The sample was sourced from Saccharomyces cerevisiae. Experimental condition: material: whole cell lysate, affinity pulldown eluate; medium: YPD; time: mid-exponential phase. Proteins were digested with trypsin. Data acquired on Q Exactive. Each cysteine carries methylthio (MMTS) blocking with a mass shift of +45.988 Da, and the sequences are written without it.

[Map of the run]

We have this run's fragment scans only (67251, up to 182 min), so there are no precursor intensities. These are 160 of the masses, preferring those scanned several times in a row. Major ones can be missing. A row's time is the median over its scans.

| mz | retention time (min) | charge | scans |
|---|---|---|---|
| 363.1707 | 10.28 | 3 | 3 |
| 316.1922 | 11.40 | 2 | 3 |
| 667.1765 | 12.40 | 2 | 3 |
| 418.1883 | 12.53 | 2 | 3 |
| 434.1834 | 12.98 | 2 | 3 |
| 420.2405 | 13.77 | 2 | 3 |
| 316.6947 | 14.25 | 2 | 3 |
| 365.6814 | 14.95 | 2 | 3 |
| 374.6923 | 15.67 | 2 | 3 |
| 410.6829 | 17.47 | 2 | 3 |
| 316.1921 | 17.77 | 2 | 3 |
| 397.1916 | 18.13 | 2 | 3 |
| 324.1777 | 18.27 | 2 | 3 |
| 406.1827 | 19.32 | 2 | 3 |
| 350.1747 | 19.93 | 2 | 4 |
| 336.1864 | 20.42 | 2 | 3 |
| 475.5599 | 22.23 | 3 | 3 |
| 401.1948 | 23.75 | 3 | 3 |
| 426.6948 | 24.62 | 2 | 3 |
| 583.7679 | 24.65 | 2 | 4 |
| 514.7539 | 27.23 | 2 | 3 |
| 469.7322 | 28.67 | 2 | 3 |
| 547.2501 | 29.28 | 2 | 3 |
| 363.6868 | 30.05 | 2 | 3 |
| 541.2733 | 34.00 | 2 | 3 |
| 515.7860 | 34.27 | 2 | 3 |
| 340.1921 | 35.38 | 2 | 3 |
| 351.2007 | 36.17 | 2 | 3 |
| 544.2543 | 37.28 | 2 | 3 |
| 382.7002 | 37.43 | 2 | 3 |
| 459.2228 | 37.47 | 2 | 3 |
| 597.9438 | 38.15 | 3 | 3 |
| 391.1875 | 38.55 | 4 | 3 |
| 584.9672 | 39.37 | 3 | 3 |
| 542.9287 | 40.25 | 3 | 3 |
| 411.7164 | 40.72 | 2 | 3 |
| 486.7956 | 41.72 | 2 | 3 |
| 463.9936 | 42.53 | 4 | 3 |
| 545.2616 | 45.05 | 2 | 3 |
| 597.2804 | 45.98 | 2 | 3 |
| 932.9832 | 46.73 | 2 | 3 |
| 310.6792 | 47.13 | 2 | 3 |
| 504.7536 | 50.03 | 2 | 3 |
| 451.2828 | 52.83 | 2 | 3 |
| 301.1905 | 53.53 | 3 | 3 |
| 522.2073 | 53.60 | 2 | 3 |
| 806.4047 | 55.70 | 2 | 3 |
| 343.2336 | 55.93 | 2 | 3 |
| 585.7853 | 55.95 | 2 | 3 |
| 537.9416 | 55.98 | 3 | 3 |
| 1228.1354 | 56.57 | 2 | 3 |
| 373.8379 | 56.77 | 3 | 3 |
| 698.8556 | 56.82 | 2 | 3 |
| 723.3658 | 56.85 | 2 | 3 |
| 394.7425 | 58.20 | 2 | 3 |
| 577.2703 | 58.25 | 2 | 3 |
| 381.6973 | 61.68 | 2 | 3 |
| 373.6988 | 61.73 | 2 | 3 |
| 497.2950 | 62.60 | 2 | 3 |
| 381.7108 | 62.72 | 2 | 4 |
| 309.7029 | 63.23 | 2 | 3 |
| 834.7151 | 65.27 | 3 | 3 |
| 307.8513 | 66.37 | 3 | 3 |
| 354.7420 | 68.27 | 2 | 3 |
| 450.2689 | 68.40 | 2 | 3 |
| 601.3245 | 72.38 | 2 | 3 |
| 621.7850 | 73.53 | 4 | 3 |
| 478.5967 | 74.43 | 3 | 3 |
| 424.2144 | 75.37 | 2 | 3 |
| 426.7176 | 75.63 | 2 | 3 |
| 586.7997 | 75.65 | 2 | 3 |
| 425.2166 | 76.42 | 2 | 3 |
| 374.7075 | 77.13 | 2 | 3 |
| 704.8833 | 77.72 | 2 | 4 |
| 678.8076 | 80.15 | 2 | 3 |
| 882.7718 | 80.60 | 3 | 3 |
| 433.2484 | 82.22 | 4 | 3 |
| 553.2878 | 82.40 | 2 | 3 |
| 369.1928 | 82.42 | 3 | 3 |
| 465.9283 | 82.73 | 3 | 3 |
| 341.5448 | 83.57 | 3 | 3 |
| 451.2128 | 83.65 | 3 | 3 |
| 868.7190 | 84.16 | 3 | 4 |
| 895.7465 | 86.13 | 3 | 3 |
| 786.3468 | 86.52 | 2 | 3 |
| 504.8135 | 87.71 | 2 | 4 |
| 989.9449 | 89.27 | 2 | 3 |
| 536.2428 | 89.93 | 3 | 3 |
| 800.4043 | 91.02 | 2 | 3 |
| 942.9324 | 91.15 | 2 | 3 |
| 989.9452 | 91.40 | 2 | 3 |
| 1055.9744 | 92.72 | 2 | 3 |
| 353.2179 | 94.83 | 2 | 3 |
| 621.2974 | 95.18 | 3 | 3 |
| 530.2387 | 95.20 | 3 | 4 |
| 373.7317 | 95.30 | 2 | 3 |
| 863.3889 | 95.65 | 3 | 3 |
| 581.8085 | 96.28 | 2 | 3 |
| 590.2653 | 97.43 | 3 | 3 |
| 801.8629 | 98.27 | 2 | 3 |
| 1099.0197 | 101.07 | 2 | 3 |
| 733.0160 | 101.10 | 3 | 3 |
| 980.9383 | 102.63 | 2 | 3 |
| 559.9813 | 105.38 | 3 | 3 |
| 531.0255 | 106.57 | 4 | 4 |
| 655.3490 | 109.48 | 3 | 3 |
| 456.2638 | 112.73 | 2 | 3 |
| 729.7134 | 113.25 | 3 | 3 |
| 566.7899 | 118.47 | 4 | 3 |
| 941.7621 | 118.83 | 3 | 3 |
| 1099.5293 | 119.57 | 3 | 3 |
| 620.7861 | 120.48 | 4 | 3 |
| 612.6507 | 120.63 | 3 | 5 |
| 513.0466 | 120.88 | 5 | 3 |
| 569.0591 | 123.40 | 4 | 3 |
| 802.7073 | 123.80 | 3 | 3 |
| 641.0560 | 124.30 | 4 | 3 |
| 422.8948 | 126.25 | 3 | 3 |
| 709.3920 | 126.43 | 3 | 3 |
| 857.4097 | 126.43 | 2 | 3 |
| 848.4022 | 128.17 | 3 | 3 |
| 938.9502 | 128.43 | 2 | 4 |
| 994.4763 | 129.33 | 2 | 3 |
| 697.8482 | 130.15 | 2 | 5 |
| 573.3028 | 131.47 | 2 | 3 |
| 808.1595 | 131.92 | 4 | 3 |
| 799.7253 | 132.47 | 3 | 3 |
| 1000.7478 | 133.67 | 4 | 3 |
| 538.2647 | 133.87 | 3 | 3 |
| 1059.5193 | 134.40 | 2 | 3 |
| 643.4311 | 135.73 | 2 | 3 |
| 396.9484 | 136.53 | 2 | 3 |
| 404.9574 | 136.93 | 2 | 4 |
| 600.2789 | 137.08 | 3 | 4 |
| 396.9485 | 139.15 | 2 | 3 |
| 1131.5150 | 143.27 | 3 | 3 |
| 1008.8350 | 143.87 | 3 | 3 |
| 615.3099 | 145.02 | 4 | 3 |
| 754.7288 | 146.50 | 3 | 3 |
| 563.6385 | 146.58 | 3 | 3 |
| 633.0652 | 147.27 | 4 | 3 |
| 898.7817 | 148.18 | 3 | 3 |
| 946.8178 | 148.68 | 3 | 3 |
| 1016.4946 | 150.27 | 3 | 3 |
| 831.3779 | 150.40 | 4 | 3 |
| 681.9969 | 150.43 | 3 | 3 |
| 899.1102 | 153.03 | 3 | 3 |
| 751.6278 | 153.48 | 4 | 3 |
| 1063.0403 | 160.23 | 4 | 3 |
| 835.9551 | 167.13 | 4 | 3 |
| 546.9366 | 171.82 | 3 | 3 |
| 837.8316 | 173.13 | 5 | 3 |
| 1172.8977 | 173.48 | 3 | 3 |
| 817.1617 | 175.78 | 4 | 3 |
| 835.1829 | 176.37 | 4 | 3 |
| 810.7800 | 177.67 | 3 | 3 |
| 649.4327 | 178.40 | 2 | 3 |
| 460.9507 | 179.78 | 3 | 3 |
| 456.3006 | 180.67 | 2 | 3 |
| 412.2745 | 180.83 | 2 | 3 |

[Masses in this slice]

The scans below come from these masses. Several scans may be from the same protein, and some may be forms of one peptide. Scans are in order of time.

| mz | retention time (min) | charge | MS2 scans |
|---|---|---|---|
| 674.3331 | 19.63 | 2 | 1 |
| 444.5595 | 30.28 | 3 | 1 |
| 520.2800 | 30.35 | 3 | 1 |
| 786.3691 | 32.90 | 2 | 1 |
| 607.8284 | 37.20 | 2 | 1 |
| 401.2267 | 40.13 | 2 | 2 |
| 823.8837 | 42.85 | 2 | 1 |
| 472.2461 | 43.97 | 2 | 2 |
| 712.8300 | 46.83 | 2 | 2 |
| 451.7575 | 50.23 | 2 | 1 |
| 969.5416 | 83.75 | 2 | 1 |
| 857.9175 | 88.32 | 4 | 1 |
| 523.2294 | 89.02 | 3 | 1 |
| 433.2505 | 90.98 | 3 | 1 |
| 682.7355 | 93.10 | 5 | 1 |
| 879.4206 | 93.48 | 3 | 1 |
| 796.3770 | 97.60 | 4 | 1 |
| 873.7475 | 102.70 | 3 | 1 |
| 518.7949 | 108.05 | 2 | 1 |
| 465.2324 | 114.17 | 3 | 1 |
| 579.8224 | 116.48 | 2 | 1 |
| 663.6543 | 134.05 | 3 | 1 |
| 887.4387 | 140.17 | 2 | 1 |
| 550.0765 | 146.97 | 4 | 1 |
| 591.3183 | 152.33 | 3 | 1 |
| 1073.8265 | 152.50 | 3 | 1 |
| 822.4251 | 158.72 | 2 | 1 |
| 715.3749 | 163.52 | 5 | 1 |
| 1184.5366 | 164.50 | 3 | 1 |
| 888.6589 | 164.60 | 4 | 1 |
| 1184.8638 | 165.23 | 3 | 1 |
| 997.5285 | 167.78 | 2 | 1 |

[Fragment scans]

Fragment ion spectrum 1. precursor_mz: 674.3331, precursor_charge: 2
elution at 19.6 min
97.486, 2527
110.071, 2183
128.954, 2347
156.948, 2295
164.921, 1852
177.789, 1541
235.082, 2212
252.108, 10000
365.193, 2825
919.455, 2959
Peak labels:
- 110.07: Imm-H
- 235.08: b2-NH3+
- 252.11: b2+
- 365.19: b3+
Best match: NHLHM[+15.9949]SSHQLK, weak
Source protein: Protein ECM21 (ECM21, P38167), if the peptide is right

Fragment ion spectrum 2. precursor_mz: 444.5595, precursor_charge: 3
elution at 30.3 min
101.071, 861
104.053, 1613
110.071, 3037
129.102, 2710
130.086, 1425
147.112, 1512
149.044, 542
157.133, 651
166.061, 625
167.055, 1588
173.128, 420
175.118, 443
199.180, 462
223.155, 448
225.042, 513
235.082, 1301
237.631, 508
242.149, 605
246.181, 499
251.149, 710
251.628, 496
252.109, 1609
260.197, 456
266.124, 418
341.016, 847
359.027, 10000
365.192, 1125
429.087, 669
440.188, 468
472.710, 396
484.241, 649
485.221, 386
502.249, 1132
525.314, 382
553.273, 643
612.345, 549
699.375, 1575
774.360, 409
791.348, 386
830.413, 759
Peak labels:
- 101.07: Imm-Q
- 104.05: Imm-M
- 110.07: Imm-H
- 129.10: y1-H2O+
- 130.09: y1-NH3+
- 147.11: y1+
- 223.16: internal HL-CO
- 235.08: b2-NH3+
- 242.15: internal QL
- 251.15: internal HL
- 251.63: b4++
- 252.11: b2+
- 260.20: y2+
- 266.12: internal HQ
- 365.19: b3+
- 440.19: internal SSHQ
- 472.71: b8++
- 484.24: y8++
- 485.22: b4-NH3+
- 502.25: b4+
- 525.31: y4+
- 612.35: y5+
- 699.38: y6+
- 830.41: y7+
Best match: NHLHMSSHQLK, very strong
Source protein: Protein ECM21 (ECM21, P38167)

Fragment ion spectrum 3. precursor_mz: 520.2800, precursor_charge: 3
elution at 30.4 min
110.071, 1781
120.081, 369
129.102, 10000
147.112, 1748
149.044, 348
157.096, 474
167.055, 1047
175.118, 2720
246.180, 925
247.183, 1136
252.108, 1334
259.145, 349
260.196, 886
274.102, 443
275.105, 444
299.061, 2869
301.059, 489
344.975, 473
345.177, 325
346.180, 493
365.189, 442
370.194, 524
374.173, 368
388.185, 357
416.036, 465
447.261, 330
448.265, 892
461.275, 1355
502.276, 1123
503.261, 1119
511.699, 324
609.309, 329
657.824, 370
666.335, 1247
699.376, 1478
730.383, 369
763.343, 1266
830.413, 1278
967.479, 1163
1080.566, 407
Against scan 2, the neutral mass is about 227.16 Da heavier. Recurring here: scan 2's y1+, y2+, y6+ and y7+.
Peak labels:
- 110.07: Imm-H
- 129.10: y1-H2O+
- 147.11: y1+
- 260.20: y2+
- 609.31: y10++
- 657.82: y11-NH3++
- 666.34: y11++
- 699.38: y6+
- 730.38: y12++
- 830.41: y7+
- 967.48: y8+
- 1080.57: y9+
Best match: VKNHLHMSSHQLK, very strong
Source protein: Protein ECM21 (ECM21, P38167)

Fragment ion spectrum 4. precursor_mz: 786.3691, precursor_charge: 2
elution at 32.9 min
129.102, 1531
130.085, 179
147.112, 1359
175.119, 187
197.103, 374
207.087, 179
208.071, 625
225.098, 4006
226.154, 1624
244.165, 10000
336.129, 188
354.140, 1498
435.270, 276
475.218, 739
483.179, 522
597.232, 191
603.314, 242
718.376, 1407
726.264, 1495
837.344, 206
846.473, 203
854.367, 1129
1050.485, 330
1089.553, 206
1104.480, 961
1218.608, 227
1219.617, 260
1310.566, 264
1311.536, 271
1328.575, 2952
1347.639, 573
Peak labels:
- 129.10: y1-H2O+
- 130.09: y1-NH3+
- 147.11: y1+
- 197.10: a2+
- 207.09: b2-H2O+
- 225.10: b2+
- 226.15: y2-H2O+
- 244.17: y2+
- 336.13: b3-H2O+
- 354.14: b3+
- 475.22: internal PVYD
- 483.18: b4+
- 597.23: b5+
- 603.31: y5-H2O+
- 718.38: y6+
- 726.26: b6+
- 837.34: b7-NH3+
- 846.47: y7+
- 854.37: b7+
- 1050.49: b9+
- 1089.55: y9+
- 1218.61: y10+
- 1219.62: y10+ M+1
- 1310.57: b11-H2O+
- 1311.54: b11-NH3+
- 1328.58: b11+
- 1347.64: y11+
Best match: SHEENEKPVYDPK, very strong
Source protein: Protein ECM21 (ECM21, P38167)

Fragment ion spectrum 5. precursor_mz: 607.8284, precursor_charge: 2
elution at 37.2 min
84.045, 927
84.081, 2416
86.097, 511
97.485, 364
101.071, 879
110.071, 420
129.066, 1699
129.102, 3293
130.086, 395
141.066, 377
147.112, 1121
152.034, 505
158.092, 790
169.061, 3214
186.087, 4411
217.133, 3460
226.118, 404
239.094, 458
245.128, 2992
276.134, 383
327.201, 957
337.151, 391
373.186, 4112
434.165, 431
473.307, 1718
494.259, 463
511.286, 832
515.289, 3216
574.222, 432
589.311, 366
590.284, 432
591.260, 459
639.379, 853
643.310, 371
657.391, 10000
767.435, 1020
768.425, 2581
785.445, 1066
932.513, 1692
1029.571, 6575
Peak labels:
- 84.05: Imm-Q-NH3
- 84.08: Imm-K-NH3
- 101.07: Imm-Q
- 129.10: y1-H2O+
- 130.09: y1-NH3+
- 147.11: y1+
- 158.09: a2+
- 169.06: b2-NH3+
- 186.09: b2+
- 217.13: internal PF-CO
- 226.12: internal QP
- 245.13: internal PF
- 276.13: internal FQ
- 327.20: internal PTK
- 373.19: internal QPF
- 473.31: y4+
- 511.29: internal PSPTK
- 515.29: y9++
- 639.38: y6-H2O+
- 657.39: y6+
- 767.44: y7-H2O+
- 768.43: y7-NH3+
- 785.45: y7+
- 932.51: y8+
- 1029.57: y9+
Best match: GQPFQPSPTKK, very strong
Source protein: Protein ECM21 (ECM21, P38167)

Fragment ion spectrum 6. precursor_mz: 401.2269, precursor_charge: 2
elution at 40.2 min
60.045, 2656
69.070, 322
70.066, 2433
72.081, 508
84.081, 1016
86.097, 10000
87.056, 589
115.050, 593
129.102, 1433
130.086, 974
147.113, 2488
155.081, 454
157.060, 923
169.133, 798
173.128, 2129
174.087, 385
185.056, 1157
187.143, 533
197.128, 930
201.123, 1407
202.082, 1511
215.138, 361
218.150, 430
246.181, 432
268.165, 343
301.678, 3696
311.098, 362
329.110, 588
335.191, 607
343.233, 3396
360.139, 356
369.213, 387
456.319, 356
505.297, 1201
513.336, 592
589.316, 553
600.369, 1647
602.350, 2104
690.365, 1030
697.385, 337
Peak labels:
- 60.05: a1+
- 70.07: Imm-P
- 72.08: Imm-V
- 84.08: Imm-K-NH3
- 86.10: Imm-L/I
- 87.06: Imm-N
- 129.10: y1-H2O+
- 130.09: y1-NH3+
- 147.11: y1+
- 169.13: internal PV-CO
- 174.09: a2+
- 185.06: b2-NH3+
- 197.13: internal PV
- 202.08: b2+
- 246.18: y2+
- 268.17: internal GLP
- 329.11: b4-NH3+
- 343.23: y3+
- 456.32: y4+
- 513.34: y5+
- 600.37: y6+
- 697.39: y7-NH3+
Best match: SNSGLPVK, very strong
Source protein: Protein ECM21 (ECM21, P38167)

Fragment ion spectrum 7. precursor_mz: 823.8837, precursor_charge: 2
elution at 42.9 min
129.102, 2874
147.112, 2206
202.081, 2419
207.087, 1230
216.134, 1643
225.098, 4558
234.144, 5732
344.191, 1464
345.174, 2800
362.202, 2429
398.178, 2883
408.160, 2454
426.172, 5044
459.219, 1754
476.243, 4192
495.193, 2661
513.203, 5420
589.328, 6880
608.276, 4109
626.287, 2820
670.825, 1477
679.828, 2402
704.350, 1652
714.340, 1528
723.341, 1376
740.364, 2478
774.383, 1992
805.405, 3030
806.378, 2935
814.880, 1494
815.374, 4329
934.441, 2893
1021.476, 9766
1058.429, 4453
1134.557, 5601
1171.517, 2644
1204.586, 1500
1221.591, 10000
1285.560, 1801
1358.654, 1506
Peak labels:
- 129.10: y1-H2O+
- 147.11: y1+
- 202.08: b2+
- 207.09: internal SH-H2O
- 216.13: y2-H2O+
- 225.10: internal SH
- 234.14: y2+
- 344.19: y3-H2O+
- 345.17: y3-NH3+
- 362.20: y3+
- 398.18: a4+
- 408.16: b4-H2O+
- 426.17: b4+
- 459.22: y4-NH3+
- 476.24: y4+
- 495.19: b5-H2O+
- 513.20: b5+
- 589.33: y5+
- 608.28: b6-H2O+
- 626.29: b6+
- 670.83: y12-H2O++
- 679.83: y12++
- 704.35: y6+
- 714.34: y13-H2O++
- 723.34: y13++
- 805.41: y7+
- 814.88: precursor-H2O++
- 815.37: precursor-NH3++
- 934.44: y8+
- 1021.48: y9+
- 1058.43: b10+
- 1134.56: y10+
- 1171.52: b11+
- 1221.59: y11+
- 1285.56: b12+
- 1358.65: y12+
Best match: NSSHSLSETDLNQSK, very strong
Source protein: Protein ECM21 (ECM21, P38167)

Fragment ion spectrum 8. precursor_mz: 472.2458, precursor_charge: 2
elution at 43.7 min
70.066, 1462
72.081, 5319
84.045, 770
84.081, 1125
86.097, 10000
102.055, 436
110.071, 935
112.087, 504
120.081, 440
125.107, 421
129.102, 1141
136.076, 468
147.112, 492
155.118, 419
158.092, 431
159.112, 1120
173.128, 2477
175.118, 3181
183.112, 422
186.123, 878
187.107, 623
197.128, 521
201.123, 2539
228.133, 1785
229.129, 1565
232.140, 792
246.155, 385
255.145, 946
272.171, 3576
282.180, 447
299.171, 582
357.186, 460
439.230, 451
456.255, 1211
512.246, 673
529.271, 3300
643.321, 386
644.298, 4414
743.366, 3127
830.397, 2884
Peak labels:
- 70.07: Imm-P
- 72.08: Imm-V
- 84.05: Imm-E-H2O
- 86.10: Imm-L/I
- 102.06: Imm-E
- 112.09: Imm-R-NH3
- 158.09: y1-NH3+
- 159.11: internal SV-CO
- 173.13: a2+
- 175.12: y1+
- 183.11: b2-H2O+
- 187.11: internal SV
- 201.12: b2+
- 255.15: y2-NH3+
- 272.17: y2+
- 282.18: b3-H2O+
- 512.25: y4-NH3+
- 529.27: y4+
- 644.30: y5+
- 743.37: y6+
- 830.40: y7+
Best match: LSVDQEPR, very strong
Source protein: Protein ECM21 (ECM21, P38167)

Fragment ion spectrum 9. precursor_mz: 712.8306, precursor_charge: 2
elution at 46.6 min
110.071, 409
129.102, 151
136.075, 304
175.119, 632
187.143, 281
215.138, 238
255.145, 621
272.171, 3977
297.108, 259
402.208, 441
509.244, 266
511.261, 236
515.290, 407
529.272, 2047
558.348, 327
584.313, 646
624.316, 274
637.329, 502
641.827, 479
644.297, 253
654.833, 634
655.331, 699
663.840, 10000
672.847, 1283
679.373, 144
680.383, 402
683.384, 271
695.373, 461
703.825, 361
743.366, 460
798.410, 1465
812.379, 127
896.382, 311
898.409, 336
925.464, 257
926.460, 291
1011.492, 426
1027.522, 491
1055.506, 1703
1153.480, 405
Compared with scan 8, this peptide measures about 481.17 Da heavier. The peaks in common include scan 8's y1+, y2+, y4+, y5+ and y6+.
Peak labels:
- 175.12: y1+
- 255.15: y2-NH3+
- 272.17: y2+
- 402.21: b4+
- 511.26: y4-H2O+
- 515.29: b5+
- 529.27: y4+
- 584.31: b6-H3PO4+
- 644.30: y5+
- 663.84: precursor-H3PO4++
- 683.38: b7-H3PO4+
- 703.83: precursor-H2O++
- 743.37: y6+
- 798.41: b8-H3PO4+
- 812.38: y7-H3PO4+
- 896.38: b8+
- 925.46: y8-H3PO4+
- 926.46: b9-H3PO4+
- 1055.51: b10-H3PO4+
- 1153.48: b10+
Best match: TSGRLS[+79.9663]VDQEPR, very strong
Source protein: Protein ECM21 (ECM21, P38167)

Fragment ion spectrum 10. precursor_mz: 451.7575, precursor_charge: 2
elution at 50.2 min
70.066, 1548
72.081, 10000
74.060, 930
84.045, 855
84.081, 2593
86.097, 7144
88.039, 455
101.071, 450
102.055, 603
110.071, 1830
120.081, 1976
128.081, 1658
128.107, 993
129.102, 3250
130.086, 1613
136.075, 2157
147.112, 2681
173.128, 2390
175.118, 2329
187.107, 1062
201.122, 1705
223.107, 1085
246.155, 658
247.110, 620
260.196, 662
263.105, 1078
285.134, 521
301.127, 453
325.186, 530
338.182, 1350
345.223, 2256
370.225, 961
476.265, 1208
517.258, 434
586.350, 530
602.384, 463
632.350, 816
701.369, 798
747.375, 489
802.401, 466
Peak labels:
- 74.06: Imm-T
- 84.05: Imm-Q-NH3
- 84.08: Imm-K-NH3
- 86.10: Imm-L/I
- 101.07: Imm-Q
- 110.07: Imm-H
- 120.08: Imm-F
- 129.10: y1-H2O+
- 130.09: y1-NH3+
- 147.11: y1+
- 260.20: y2+
- 301.13: b2+
- 602.38: y5+
Best match: FH[+15.9949]QTIIK, very weak
Source protein: Protein ECM21 (ECM21, P38167), if the peptide is right

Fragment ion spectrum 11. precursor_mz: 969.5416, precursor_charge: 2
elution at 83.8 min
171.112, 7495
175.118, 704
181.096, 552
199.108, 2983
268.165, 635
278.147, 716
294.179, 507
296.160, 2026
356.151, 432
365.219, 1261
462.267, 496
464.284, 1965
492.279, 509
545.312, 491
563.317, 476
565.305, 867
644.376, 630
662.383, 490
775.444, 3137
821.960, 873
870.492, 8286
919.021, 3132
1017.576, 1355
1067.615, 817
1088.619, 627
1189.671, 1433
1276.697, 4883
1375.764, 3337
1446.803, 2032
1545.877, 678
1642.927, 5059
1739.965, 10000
Peak labels:
- 171.11: a2+
- 175.12: y1+
- 181.10: b2-H2O+
- 199.11: b2+
- 268.17: a3+
- 278.15: b3-H2O+
- 294.18: internal PPV
- 296.16: b3+
- 365.22: internal PPVA
- 462.27: internal PPPVA
- 464.28: a5+
- 492.28: b5+
- 545.31: b6-H2O+
- 563.32: b6+
- 565.31: y4+
- 644.38: b7-H2O+
- 662.38: b7+
- 775.44: y6+
- 821.96: y15++
- 870.49: y16++
- 919.02: y17++
- 1017.58: y8+
- 1088.62: y9+
- 1189.67: y10+
- 1276.70: y11+
- 1375.76: y12+
- 1446.80: y13+
- 1545.88: y14+
- 1642.93: y15+
- 1739.97: y16+
Best match: TPPPVAVSTANKPIYINR, very strong
Source protein: Protein ECM21 (ECM21, P38167)

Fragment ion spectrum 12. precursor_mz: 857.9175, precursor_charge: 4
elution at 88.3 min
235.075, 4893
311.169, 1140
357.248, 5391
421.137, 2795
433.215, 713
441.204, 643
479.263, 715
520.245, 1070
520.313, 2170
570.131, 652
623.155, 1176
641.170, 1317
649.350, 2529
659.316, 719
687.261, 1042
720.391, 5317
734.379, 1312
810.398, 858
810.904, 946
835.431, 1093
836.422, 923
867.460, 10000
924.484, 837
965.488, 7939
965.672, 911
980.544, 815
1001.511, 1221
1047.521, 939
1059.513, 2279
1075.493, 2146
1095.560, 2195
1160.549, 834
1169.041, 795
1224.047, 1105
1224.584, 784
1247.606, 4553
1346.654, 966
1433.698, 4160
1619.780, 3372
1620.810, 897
Peak labels:
- 357.25: y3+
- 479.26: b4+
- 520.31: y4+
- 649.35: y5+
- 720.39: y6+
- 867.46: y7+
- 980.54: y8+
- 1095.56: y9+
Best match: VKNHLHM[+15.9949]SSHQLKNEESGEEDIFAEYPIK picked at isotope +3, weak; or VKNHLHM[+15.9949]SSHQLKN[+0.9840]EESGEEDIFAEYPIK picked at isotope +2, very weak; or VKN[+0.9840]HLHM[+15.9949]SSHQLKNEESGEEDIFAEYPIK picked at isotope +2, very weak; or VKNHLHM[+15.9949]SSHQ[+0.9840]LKNEESGEEDIFAEYPIK picked at isotope +2, very weak
Source protein: Protein ECM21 (ECM21, P38167)

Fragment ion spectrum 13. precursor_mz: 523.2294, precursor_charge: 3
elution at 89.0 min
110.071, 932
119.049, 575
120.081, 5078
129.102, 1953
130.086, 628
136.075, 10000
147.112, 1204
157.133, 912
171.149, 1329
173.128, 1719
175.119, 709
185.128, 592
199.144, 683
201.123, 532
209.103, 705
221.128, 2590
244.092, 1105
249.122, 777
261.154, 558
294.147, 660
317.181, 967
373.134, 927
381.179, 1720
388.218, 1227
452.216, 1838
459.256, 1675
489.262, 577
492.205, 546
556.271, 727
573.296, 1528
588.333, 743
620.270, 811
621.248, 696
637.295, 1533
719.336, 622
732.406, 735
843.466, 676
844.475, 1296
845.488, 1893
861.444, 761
Peak labels:
- 120.08: Imm-F
- 129.10: y1-H2O+
- 130.09: y1-NH3+
- 136.08: Imm-Y
- 147.11: y1+
- 221.13: a2+
- 244.09: internal NE
- 249.12: b2+
- 294.15: y2+
- 317.18: y3-CH4SO+
- 373.13: internal NEE
- 381.18: y3+
- 388.22: y4-CH4SO+
- 452.22: y4+
- 459.26: y5-CH4SO+
- 492.21: b4+
- 573.30: y6-CH4SO+
- 620.27: y6-NH3+
- 621.25: b5+
- 637.30: y6+
Best match: TFNEEFYNAASM[+15.9949]K, very strong
Source protein: Protein ECM21 (ECM21, P38167)

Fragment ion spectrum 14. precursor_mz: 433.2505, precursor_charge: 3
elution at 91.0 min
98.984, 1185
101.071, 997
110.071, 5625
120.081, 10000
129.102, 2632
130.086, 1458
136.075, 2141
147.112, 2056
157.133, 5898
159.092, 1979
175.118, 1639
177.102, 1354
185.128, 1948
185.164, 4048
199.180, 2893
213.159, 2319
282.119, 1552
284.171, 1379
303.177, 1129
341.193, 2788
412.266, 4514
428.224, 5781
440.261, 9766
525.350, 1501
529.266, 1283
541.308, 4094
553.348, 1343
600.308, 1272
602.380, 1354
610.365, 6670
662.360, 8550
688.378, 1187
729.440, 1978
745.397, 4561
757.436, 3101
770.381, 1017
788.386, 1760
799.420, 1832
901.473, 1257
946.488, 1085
Peak labels:
- 110.07: Imm-H
- 120.08: Imm-F
- 129.10: y1-H2O+
- 130.09: y1-NH3+
- 147.11: y1+
- 185.16: internal VI-CO
- 213.16: internal VI
- 282.12: internal SGH
- 284.17: y2+
- 341.19: b3+
- 412.27: a4+
- 428.22: y4+
- 440.26: b4+
- 525.35: a5+
- 541.31: y5+
- 553.35: b5+
- 610.37: b6+
- 688.38: y6+
- 729.44: a7+
- 745.40: y7+
- 757.44: b7+
Best match: RPSVIGFLSGHK, very strong
Source protein: Protein ECM21 (ECM21, P38167)

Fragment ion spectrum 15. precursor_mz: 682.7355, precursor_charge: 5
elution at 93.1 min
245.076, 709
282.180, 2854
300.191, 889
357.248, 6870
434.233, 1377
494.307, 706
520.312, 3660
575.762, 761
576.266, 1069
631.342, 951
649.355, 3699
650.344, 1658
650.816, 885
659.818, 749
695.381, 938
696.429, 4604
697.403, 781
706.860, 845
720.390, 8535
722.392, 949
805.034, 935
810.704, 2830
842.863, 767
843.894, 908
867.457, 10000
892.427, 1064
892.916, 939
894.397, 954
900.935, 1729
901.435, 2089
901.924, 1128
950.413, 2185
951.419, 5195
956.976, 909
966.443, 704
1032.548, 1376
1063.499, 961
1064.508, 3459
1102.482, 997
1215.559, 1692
Peak labels:
- 245.08: internal ED
- 357.25: y3+
- 434.23: y7++
- 520.31: y4+
- 631.34: y5-H2O+
- 649.36: y5+
- 706.86: b12++
- 720.39: y6+
- 810.70: b21+++
- 867.46: y7+
- 956.98: b16++
- 1215.56: b21++
Best match: VKNHLHMSSHQLKNEESGEEDIFAEYPIK, strong
Source protein: Protein ECM21 (ECM21, P38167)

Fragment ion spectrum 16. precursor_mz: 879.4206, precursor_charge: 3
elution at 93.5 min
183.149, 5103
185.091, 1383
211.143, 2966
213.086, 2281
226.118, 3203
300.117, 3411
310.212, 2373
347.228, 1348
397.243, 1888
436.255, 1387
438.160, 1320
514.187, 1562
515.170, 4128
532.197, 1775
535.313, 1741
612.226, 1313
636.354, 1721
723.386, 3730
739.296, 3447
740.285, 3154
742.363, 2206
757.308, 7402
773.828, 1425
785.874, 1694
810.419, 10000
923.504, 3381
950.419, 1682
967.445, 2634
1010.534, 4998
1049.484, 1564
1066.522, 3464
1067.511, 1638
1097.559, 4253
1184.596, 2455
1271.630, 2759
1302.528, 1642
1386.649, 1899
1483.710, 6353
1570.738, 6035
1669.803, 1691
Peak labels:
- 183.15: internal PI-CO
- 185.09: internal SP
- 211.14: internal PI
- 213.09: internal PD
- 226.12: internal PQ
- 300.12: internal SPD
- 310.21: internal PIV
- 347.23: y3+
- 397.24: internal PIVS
- 436.26: internal PQPI
- 514.19: b5-H2O+
- 515.17: b5-NH3+
- 532.20: b5+
- 612.23: b6-NH3+
- 636.35: y6+
- 723.39: y7+
- 739.30: b7-H2O+
- 740.29: b7-NH3+
- 742.36: y15++
- 757.31: b7+
- 785.87: y16++
- 810.42: y8+
- 923.50: y9+
- 950.42: b9-NH3+
- 967.45: b9+
- 1010.53: y10+
- 1049.48: b10-NH3+
- 1066.52: b10+
- 1097.56: y11+
- 1184.60: y12+
- 1271.63: y13+
- 1386.65: y14+
- 1483.71: y15+
- 1570.74: y16+
- 1669.80: y17+
Best match: QDSNSPQPIVSPDSSSSLSSTTSSLK, very strong
Source protein: Protein ECM21 (ECM21, P38167)

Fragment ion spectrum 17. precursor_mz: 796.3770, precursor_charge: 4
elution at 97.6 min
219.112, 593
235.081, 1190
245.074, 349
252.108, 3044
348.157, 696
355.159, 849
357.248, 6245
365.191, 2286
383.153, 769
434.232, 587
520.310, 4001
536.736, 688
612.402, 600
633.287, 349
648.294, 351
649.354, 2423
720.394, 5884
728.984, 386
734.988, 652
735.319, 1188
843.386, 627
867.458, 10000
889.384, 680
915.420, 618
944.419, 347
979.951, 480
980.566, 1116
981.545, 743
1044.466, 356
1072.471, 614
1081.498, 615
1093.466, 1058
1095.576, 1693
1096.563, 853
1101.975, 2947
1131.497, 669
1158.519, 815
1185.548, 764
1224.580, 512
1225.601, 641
Compared with scan 15, the neutral mass is about 227.16 Da lighter. Recurring here: scan 15's y3+, y4+, y5+, y6+, y7+ and y7++. Moved by the same mass, divided by the ion's charge: scan 15's b16++ to 843.39 (b14++ here), b21++ to 1101.98 (b19++ here), b21+++ to 734.99 (b19+++ here).
Peak labels:
- 219.11: internal FA
- 235.08: b2-NH3+
- 245.07: internal ED
- 252.11: b2+
- 348.16: internal FAE
- 357.25: y3+
- 365.19: b3+
- 434.23: y7++
- 520.31: y4+
- 536.74: b9++
- 633.29: b5+
- 649.35: y5+
- 720.39: y6+
- 734.99: b19+++
- 735.32: b19+++ M+1
- 843.39: b14++
- 867.46: y7+
- 915.42: b16++
- 944.42: b8+
- 979.95: b17++
- 1044.47: b18++
- 1072.47: b9+
- 1093.47: b19-NH3++
- 1095.58: y9+
- 1101.98: b19++
- 1158.52: b20++
- 1185.55: b10+
Best match: NHLHMSSHQLKNEESGEEDIFAEYPIK, very strong
Source protein: Protein ECM21 (ECM21, P38167)

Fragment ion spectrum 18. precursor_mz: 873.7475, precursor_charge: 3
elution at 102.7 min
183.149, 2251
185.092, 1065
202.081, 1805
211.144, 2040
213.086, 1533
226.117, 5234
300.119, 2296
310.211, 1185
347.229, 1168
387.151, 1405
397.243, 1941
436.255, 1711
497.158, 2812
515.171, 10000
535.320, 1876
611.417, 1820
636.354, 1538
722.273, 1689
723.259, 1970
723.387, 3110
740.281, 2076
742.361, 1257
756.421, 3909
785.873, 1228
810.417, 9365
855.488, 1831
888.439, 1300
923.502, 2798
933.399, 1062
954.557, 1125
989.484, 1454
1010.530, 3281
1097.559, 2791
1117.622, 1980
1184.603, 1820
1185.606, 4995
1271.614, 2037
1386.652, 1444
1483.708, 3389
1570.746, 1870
Relative to scan 16, the neutral mass is about 17.02 Da lighter. Shared peaks include scan 16's y11+, y12+, y13+, y14+, y15+, y15++, y16+ and y16++. Shifted by that mass: that scan's b5+ to 515.17, b7+ to 740.28.
Peak labels:
- 183.15: internal PI-CO
- 185.09: internal SP
- 202.08: internal SN
- 211.14: internal PI
- 213.09: internal PD
- 226.12: internal PQ
- 300.12: internal SPD
- 310.21: internal PIV
- 347.23: y3+
- 387.15: internal SPDS
- 397.24: internal PIVS
- 436.26: internal PQPI
- 497.16: b5-H2O+
- 515.17: b5+
- 535.32: internal PQPIV
- 636.35: y6+
- 722.27: b7-H2O+
- 723.26: b7-NH3+
- 723.39: y7+
- 740.28: b7+
- 742.36: y15++
- 785.87: y16++
- 810.42: y8+
- 923.50: y9+
- 933.40: b9-NH3+
- 1010.53: y10+
- 1097.56: y11+
- 1184.60: y12+
- 1271.61: y13+
- 1386.65: y14+
- 1483.71: y15+
- 1570.75: y16+
Best match: [-17.0265]-QDSNSPQPIVSPDSSSSLSSTTSSLK, very strong
Source protein: Protein ECM21 (ECM21, P38167)

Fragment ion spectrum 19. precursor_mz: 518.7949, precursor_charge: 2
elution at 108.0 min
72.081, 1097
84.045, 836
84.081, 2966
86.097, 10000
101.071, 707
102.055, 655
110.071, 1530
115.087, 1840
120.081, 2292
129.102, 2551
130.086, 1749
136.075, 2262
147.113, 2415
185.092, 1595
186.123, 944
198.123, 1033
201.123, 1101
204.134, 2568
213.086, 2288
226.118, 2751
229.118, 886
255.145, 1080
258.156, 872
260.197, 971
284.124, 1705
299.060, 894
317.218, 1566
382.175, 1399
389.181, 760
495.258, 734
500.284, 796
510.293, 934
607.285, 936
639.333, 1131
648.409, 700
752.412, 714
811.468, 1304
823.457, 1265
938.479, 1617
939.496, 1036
Peak labels:
- 84.05: Imm-Q-NH3
- 84.08: Imm-K-NH3
- 86.10: Imm-L/I
- 101.07: Imm-Q
- 120.08: Imm-F
- 129.10: y1-H2O+
- 130.09: y1-NH3+
- 136.08: Imm-Y
- 147.11: y1+
- 186.12: y2-H2O+
- 198.12: a2+
- 204.13: y2+
- 226.12: b2+
- 317.22: y3+
- 382.18: internal YFA
- 389.18: b3+
- 495.26: internal YFAI
- 607.29: b5+
- 648.41: y6+
- 811.47: y7+
Best match: PQYFAIIGK, very strong
Source protein: Trafficking protein particle complex subunit 20 (TRS20, P38334)

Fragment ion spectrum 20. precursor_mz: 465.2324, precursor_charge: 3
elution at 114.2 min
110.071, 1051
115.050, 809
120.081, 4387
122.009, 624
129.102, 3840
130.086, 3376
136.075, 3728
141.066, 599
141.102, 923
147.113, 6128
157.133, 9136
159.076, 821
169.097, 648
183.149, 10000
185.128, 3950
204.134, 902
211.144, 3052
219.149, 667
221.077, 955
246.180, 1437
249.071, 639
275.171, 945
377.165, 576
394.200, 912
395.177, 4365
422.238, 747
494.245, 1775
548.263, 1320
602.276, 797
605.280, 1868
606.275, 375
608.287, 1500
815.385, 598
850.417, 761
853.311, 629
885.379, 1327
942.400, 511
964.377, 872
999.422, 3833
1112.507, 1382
Peak labels:
- 129.10: y1-H2O+
- 130.09: y1-NH3+
- 141.10: internal AP-CO
- 147.11: y1+
- 157.13: a2+
- 169.10: internal AP
- 183.15: internal PI-CO
- 185.13: b2+
- 211.14: internal PI
- 221.08: internal VC-CO
- 246.18: y2+
- 249.07: internal VC
- 377.17: y3-H2O+
- 395.18: y3+
- 494.25: y4+
- 602.28: internal PICK[+114.0429]
- 605.28: y9++
- 608.29: y5+
- 815.39: internal PICK[+114.0429]NV
- 850.42: y6+
- 999.42: y7+
- 1112.51: y8+
Best match: LAPICK[+114.0429]NVCVK, strong
Source protein: Protein ECM21 (ECM21, P38167)

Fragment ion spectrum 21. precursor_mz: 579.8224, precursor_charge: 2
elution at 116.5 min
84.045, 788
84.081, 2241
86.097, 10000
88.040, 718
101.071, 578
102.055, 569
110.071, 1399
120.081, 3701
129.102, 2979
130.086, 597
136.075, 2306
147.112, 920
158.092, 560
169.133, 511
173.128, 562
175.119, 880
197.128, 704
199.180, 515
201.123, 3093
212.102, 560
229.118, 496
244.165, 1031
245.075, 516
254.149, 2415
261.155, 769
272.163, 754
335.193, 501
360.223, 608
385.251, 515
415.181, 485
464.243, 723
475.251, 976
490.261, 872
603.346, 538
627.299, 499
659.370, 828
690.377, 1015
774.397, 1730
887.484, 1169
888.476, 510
Peak labels:
- 84.08: Imm-K-NH3
- 86.10: Imm-L/I
- 88.04: Imm-D
- 129.10: y1-H2O+
- 130.09: y1-NH3+
- 147.11: y1+
- 173.13: internal SL-CO
- 201.12: internal SL
- 229.12: internal LN[+0.9840]
- 244.17: a3+
- 254.15: b3-H2O+
- 261.16: y2+
- 272.16: b3+
- 360.22: y3+
- 415.18: internal N[+0.9840]AID
- 475.25: y4+
- 659.37: y6+
- 774.40: y7+
- 887.48: y8+
Best match: ASLLN[+0.9840]AIDVNK, very strong
Source protein: Protein ECM21 (ECM21, P38167)

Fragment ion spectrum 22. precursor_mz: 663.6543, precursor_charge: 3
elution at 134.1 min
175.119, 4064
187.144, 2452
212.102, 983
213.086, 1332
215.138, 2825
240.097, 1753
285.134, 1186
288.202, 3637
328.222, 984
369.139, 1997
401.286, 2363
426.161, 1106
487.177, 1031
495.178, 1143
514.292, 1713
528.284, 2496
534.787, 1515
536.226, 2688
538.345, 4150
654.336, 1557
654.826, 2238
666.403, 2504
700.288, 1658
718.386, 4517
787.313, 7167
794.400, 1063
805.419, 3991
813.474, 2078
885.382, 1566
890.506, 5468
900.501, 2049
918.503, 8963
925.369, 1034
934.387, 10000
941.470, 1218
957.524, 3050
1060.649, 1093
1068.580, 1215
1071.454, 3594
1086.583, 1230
Peak labels:
- 175.12: y1+
- 285.13: internal HF
- 487.18: y3+
- 528.28: b9++
- 536.23: y8++
- 700.29: y5+
- 718.39: b6+
- 787.31: y6+
- 805.42: b7+
- 890.51: a8+
- 918.50: b8+
- 934.39: y7+
- 1071.45: y8+
Best match: RGLYLDSLHFSNVYCR, very strong
Source protein: Protein ECM21 (ECM21, P38167)

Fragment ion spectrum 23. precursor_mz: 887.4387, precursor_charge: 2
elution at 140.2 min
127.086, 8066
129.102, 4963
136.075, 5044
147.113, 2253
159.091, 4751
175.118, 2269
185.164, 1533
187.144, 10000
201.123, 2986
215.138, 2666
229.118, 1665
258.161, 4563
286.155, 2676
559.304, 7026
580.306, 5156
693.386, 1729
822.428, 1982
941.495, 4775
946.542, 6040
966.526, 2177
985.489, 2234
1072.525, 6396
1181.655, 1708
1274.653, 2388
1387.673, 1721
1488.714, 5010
Peak labels:
- 129.10: y1-H2O+
- 136.08: Imm-Y
- 147.11: y1+
- 159.09: Imm-W
- 201.12: internal SL
- 258.16: a2+
- 286.16: b2+
- 580.31: y5+
- 693.39: y6+
- 822.43: y7+
- 985.49: y8+
- 1072.53: y9+
- 1387.67: y12+
- 1488.71: y13+
Best match: VWTDSLSYEISFAQK, very strong
Source protein: Protein ECM21 (ECM21, P38167)

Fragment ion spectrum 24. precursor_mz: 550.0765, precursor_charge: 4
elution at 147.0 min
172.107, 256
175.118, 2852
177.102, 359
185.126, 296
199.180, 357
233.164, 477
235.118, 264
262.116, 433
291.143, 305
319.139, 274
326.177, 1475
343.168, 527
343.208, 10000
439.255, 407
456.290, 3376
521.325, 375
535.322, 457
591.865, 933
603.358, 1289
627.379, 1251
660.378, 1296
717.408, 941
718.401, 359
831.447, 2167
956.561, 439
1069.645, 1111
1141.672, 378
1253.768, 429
Peak labels:
- 172.11: y3++
- 175.12: y1+
- 185.13: internal IA
- 262.12: internal NF
- 319.14: internal GGGF
- 326.18: y3-NH3+
- 343.21: y3+
- 439.26: internal PDLI
- 456.29: y4+
- 535.32: b9++
- 591.87: b10++
- 603.36: y5+
- 627.38: b11++
- 660.38: y6+
- 717.41: y7+
- 831.45: y9+
- 956.56: b8+
- 1069.65: b9+
- 1253.77: b11+
Best match: IKNFKPDLIIAIGGGGFIPAR, very strong
Source protein: Hypoxanthine-guanine phosphoribosyltransferase (HPT1, Q04178)

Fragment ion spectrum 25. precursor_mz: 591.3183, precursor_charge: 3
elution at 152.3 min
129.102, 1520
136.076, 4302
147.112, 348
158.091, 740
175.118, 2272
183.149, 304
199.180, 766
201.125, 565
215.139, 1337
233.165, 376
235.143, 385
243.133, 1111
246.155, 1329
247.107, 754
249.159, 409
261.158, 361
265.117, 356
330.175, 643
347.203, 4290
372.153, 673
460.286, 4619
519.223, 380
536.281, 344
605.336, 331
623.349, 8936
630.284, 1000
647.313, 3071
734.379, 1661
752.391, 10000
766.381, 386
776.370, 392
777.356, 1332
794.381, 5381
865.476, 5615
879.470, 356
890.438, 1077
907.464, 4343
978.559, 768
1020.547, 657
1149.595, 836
Peak labels:
- 136.08: Imm-Y
- 158.09: y1-NH3+
- 175.12: y1+
- 215.14: internal LT
- 233.17: internal FL-CO
- 243.13: internal IE
- 246.16: y2+
- 261.16: internal FL
- 330.18: y3-NH3+
- 347.20: y3+
- 372.15: internal NEQ
- 460.29: y4+
- 605.34: y5-H2O+
- 623.35: y5+
- 630.28: b5-NH3+
- 647.31: b5+
- 734.38: y6-H2O+
- 752.39: y6+
- 766.38: a6+
- 776.37: b6-H2O+
- 777.36: b6-NH3+
- 794.38: b6+
- 865.48: y7+
- 879.47: a7+
- 890.44: b7-NH3+
- 907.46: b7+
- 978.56: y8+
- 1020.55: b8+
- 1149.60: b9+
Best match: KFNEQFLIEYLTAR, very strong
Source protein: Protein ECM21 (ECM21, P38167)

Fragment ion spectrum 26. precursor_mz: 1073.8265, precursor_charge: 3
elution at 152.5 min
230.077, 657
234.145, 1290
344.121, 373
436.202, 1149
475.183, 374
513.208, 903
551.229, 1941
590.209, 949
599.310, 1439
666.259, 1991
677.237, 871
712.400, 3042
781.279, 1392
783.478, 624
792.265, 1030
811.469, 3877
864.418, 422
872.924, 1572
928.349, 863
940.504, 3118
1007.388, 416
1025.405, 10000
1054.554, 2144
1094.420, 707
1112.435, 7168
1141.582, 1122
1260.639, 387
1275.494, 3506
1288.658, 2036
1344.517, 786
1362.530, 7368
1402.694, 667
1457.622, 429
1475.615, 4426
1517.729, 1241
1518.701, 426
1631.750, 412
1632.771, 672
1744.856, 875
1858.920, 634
Peak labels:
- 230.08: internal ND
- 234.15: y2+
- 344.12: internal NDN
- 436.20: y4+
- 475.18: internal PFDD
- 513.21: y9++
- 551.23: y5+
- 590.21: internal PFDDD
- 599.31: b5+
- 666.26: y6+
- 677.24: internal PFDDDS
- 712.40: b6+
- 781.28: y7+
- 811.47: b7+
- 864.42: b15-NH3++
- 872.92: b15++
- 928.35: y8+
- 940.50: b8+
- 1007.39: y9-H2O+
- 1025.41: y9+
- 1054.55: b9+
- 1094.42: y10-H2O+
- 1112.44: y10+
- 1141.58: b10+
- 1275.49: y11+
- 1288.66: b11+
- 1344.52: y12-H2O+
- 1362.53: y12+
- 1402.69: b12+
- 1457.62: y13-H2O+
- 1475.62: y13+
- 1517.73: b13+
- 1631.75: b14+
- 1744.86: b15+
Best match: ALREEIVENSFNDNLLSYSPFDDDSDSK, very strong
Source protein: Protein ECM21 (ECM21, P38167)

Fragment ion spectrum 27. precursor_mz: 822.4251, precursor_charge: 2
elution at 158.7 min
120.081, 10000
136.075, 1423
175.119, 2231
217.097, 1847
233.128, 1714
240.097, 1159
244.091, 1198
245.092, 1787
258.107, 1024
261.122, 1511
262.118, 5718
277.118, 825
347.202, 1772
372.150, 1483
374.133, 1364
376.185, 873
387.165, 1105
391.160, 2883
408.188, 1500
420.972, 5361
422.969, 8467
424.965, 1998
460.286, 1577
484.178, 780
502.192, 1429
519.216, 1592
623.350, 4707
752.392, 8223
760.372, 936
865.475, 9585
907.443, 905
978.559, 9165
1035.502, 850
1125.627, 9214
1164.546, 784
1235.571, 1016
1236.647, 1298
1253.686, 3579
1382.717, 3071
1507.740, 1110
Compared with scan 25, the neutral mass is about 128.10 Da lighter. Recurring here: scan 25's y1+, y3+, y4+, y5+, y6+, y7+ and y8+. Shifted by that mass: scan 25's b5+ to 519.22 (b4+ here).
Peak labels:
- 120.08: Imm-F
- 136.08: Imm-Y
- 175.12: y1+
- 240.10: internal EQ-H2O
- 244.09: internal NE
- 245.09: b2-NH3+
- 258.11: internal EQ
- 262.12: b2+
- 347.20: y3+
- 372.15: internal NEQ
- 374.13: b3-NH3+
- 391.16: b3+
- 460.29: y4+
- 502.19: b4-NH3+
- 519.22: b4+
- 623.35: y5+
- 752.39: y6+
- 865.48: y7+
- 978.56: y8+
- 1125.63: y9+
- 1253.69: y10+
- 1382.72: y11+
Best match: FNEQFLIEYLTAR, very strong
Source protein: Protein ECM21 (ECM21, P38167)

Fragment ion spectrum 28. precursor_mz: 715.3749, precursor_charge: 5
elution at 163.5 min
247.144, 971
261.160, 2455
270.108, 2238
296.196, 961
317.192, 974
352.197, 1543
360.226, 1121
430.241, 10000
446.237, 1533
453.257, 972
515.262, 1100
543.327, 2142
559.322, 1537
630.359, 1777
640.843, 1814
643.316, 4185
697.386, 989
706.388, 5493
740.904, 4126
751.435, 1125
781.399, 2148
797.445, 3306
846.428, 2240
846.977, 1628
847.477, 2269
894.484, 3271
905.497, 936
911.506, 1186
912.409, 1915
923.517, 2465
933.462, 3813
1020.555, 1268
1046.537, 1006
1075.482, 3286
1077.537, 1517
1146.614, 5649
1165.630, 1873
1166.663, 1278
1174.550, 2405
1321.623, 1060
Peak labels:
- 247.14: internal VF
- 261.16: internal FL
- 270.11: internal PGD
- 296.20: internal VPV
- 352.20: b3+
- 360.23: internal VFL
- 430.24: y4+
- 515.26: b4+
- 543.33: y5+
- 630.36: y11++
- 643.32: b5+
- 706.39: y6+
- 912.41: b8+
- 1020.56: y18++
- 1075.48: b9+
- 1146.61: y10+
- 1174.55: b10+
- 1321.62: b11+
Best match: THLYQPGDYVFLVPVVFSNHIPETIYLPSAR, strong
Source protein: Protein ECM21 (ECM21, P38167)

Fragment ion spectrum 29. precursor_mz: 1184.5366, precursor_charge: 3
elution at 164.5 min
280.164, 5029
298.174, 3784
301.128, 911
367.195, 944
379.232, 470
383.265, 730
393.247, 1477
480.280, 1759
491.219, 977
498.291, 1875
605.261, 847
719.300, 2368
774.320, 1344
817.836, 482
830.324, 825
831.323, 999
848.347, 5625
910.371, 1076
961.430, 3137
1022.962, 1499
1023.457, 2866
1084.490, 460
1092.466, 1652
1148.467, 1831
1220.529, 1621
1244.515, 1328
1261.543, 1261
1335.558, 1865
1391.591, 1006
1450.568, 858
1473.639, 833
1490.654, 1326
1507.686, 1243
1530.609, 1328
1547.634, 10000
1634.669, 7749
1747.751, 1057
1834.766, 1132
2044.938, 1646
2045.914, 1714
Peak labels:
- 280.16: internal PLS-H2O
- 298.17: internal PLS
- 301.13: b2+
- 491.22: y4+
- 498.29: internal PLSIS
- 605.26: y5+
- 719.30: y6+
- 774.32: y13++
- 817.84: y14++
- 831.32: y7-NH3+
- 848.35: y7+
- 961.43: y8+
- 1022.96: y18++
- 1023.46: y18++ M+1
- 1084.49: y28+++
- 1092.47: y9+
- 1148.47: b9+
- 1220.53: y10+
- 1244.52: b10-NH3+
- 1261.54: b10+
- 1335.56: y11+
- 1391.59: b11-NH3+
- 1450.57: y12+
- 1490.65: b12-NH3+
- 1507.69: b12+
- 1530.61: y13-NH3+
- 1547.63: y13+
- 1634.67: y14+
- 1747.75: y15+
- 1834.77: y16+
Best match: WNLNDENFDLFVPLSISPDDQMIENNSNDR, very strong
Source protein: Protein ECM21 (ECM21, P38167)

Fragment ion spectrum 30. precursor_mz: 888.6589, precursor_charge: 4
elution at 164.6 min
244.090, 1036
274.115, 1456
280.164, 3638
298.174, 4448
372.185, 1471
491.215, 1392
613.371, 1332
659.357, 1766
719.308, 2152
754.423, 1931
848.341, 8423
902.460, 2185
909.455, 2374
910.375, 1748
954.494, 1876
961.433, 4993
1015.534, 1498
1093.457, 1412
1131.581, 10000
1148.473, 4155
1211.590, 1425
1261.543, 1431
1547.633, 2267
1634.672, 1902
Same neutral mass as scan 29, at another charge and at about the same time. Shared peaks include that scan's b9+, b10+, y4+, y6+, y7+, y8+, y13+ and y14+.
Peak labels:
- 244.09: internal EN
- 280.16: internal PLS-H2O
- 298.17: internal PLS
- 491.22: y4+
- 719.31: y6+
- 848.34: y7+
- 961.43: y8+
- 1148.47: b9+
- 1261.54: b10+
- 1547.63: y13+
- 1634.67: y14+
Best match: WNLNDENFDLFVPLSISPDDQMIENNSNDR, strong
Source protein: Protein ECM21 (ECM21, P38167)

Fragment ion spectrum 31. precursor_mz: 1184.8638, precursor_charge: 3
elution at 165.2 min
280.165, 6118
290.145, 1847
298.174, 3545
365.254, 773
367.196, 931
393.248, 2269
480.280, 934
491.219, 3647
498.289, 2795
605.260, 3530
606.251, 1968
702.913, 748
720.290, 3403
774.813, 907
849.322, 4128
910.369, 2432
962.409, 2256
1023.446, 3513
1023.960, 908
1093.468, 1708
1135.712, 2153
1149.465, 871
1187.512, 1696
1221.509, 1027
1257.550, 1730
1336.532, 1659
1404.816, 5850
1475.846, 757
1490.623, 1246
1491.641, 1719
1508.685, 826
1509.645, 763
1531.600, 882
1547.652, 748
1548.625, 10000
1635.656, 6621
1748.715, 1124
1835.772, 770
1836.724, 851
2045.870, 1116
Peak labels:
- 280.17: internal PLS-H2O
- 290.15: y2+
- 298.17: internal PLS
- 491.22: y4+
- 498.29: internal PLSIS
- 605.26: y5+
- 720.29: y6+
- 774.81: y13++
- 849.32: y7+
- 962.41: y8+
- 1023.45: y18++
- 1093.47: y9+
- 1221.51: y10+
- 1336.53: y11+
- 1490.62: b12-NH3+
- 1531.60: y13-NH3+
- 1548.63: y13+
- 1635.66: y14+
- 1748.72: y15+
- 1835.77: y16+
- 2045.87: y18+
Best match: WNLNDENFDLFVPLSISPDDQMIEN[+0.9840]NSNDR, weak; or WNLNDENFDLFVPLSISPDDQMIENN[+0.9840]SNDR, weak
Source protein: Protein ECM21 (ECM21, P38167)

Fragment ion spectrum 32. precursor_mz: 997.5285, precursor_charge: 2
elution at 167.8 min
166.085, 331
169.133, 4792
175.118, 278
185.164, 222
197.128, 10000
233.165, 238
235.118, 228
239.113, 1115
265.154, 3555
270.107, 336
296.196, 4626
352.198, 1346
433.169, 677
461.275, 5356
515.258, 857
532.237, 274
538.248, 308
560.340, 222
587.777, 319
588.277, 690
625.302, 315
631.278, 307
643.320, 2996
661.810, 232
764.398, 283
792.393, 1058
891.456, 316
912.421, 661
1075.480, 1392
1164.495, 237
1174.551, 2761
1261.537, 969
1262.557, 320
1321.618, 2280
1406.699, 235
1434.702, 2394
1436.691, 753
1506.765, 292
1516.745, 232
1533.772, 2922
Against scan 28, this peptide measures about 1578.80 Da lighter. Recurring here: scan 28's b3+, b4+, b5+, b8+, b9+, b10+ and b11+.
Peak labels:
- 166.09: y1+
- 169.13: internal VP-CO
- 197.13: internal VP
- 239.11: b2+
- 265.15: y2+
- 270.11: internal PGD
- 296.20: internal VPV
- 352.20: b3+
- 433.17: internal PGDY
- 461.28: y4+
- 515.26: b4+
- 532.24: internal PGDYV
- 538.25: b9++
- 560.34: y5+
- 587.78: b10++
- 625.30: b5-H2O+
- 643.32: b5+
- 912.42: b8+
- 1075.48: b9+
- 1174.55: b10+
- 1321.62: b11+
- 1406.70: a12+
- 1434.70: b12+
- 1516.75: b13-NH3+
- 1533.77: b13+
Best match: THLYQPGDYVFLVPVVF, very strong
Source protein: Protein ECM21 (ECM21, P38167)

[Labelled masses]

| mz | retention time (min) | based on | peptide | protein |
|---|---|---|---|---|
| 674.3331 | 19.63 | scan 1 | NHLHM[+15.9949]SSHQLK (uncertain) | ECM21, if the peptide is right |
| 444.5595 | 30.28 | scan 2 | NHLHMSSHQLK | ECM21 |
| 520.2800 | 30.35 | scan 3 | VKNHLHMSSHQLK | ECM21 |
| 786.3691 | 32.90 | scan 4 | SHEENEKPVYDPK | ECM21 |
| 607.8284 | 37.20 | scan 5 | GQPFQPSPTKK | ECM21 |
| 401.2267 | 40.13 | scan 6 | SNSGLPVK | ECM21 |
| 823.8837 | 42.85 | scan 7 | NSSHSLSETDLNQSK | ECM21 |
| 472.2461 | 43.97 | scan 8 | LSVDQEPR | ECM21 |
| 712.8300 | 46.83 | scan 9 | TSGRLS[+79.9663]VDQEPR | ECM21 |
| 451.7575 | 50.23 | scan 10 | FH[+15.9949]QTIIK (only a guess) | ECM21, if the peptide is right |
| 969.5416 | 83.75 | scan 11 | TPPPVAVSTANKPIYINR | ECM21 |
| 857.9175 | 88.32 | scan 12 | VKNHLHM[+15.9949]SSHQLKNEESGEEDIFAEYPIK picked at isotope +3 (uncertain) | ECM21 |
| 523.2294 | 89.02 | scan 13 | TFNEEFYNAASM[+15.9949]K | ECM21 |
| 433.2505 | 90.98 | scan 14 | RPSVIGFLSGHK | ECM21 |
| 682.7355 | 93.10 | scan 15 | VKNHLHMSSHQLKNEESGEEDIFAEYPIK | ECM21 |
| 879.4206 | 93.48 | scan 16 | QDSNSPQPIVSPDSSSSLSSTTSSLK | ECM21 |
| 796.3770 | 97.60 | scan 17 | NHLHMSSHQLKNEESGEEDIFAEYPIK | ECM21 |
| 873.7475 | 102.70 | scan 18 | [-17.0265]-QDSNSPQPIVSPDSSSSLSSTTSSLK | ECM21 |
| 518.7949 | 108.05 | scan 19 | PQYFAIIGK | TRS20 |
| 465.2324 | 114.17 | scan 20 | LAPICK[+114.0429]NVCVK | ECM21 |
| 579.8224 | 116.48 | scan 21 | ASLLN[+0.9840]AIDVNK | ECM21 |
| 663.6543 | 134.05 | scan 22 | RGLYLDSLHFSNVYCR | ECM21 |
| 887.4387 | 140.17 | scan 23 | VWTDSLSYEISFAQK | ECM21 |
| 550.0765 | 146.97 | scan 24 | IKNFKPDLIIAIGGGGFIPAR | HPT1 |
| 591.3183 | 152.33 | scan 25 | KFNEQFLIEYLTAR | ECM21 |
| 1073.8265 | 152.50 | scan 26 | ALREEIVENSFNDNLLSYSPFDDDSDSK | ECM21 |
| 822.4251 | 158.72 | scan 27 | FNEQFLIEYLTAR | ECM21 |
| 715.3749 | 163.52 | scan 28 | THLYQPGDYVFLVPVVFSNHIPETIYLPSAR | ECM21 |
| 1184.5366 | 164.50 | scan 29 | WNLNDENFDLFVPLSISPDDQMIENNSNDR | ECM21 |
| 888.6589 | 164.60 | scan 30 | WNLNDENFDLFVPLSISPDDQMIENNSNDR | ECM21 |
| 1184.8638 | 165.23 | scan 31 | WNLNDENFDLFVPLSISPDDQMIEN[+0.9840]NSNDR (site uncertain) | ECM21 |
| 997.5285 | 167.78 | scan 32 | THLYQPGDYVFLVPVVF | ECM21 |

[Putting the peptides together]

- Scans 2, 3, 4, 5, 6, 7, 8, 9, 11, 12, 13, 14, 15, 16, 17, 18, 20, 21, 22, 23, 25, 26, 27, 28, 29, 30, 31 and 32: 24 peptides of Protein ECM21 (ECM21, P38167). These scans cover residues 12-37, 135-146, 191-204, 362-404, 427-468, 488-513, 534-562, 566-598, 612-622, 685-712, 773-784, 788-800, 808-815 and 825-840 of its 1117 residues. Scans 1 and 10 may belong here too.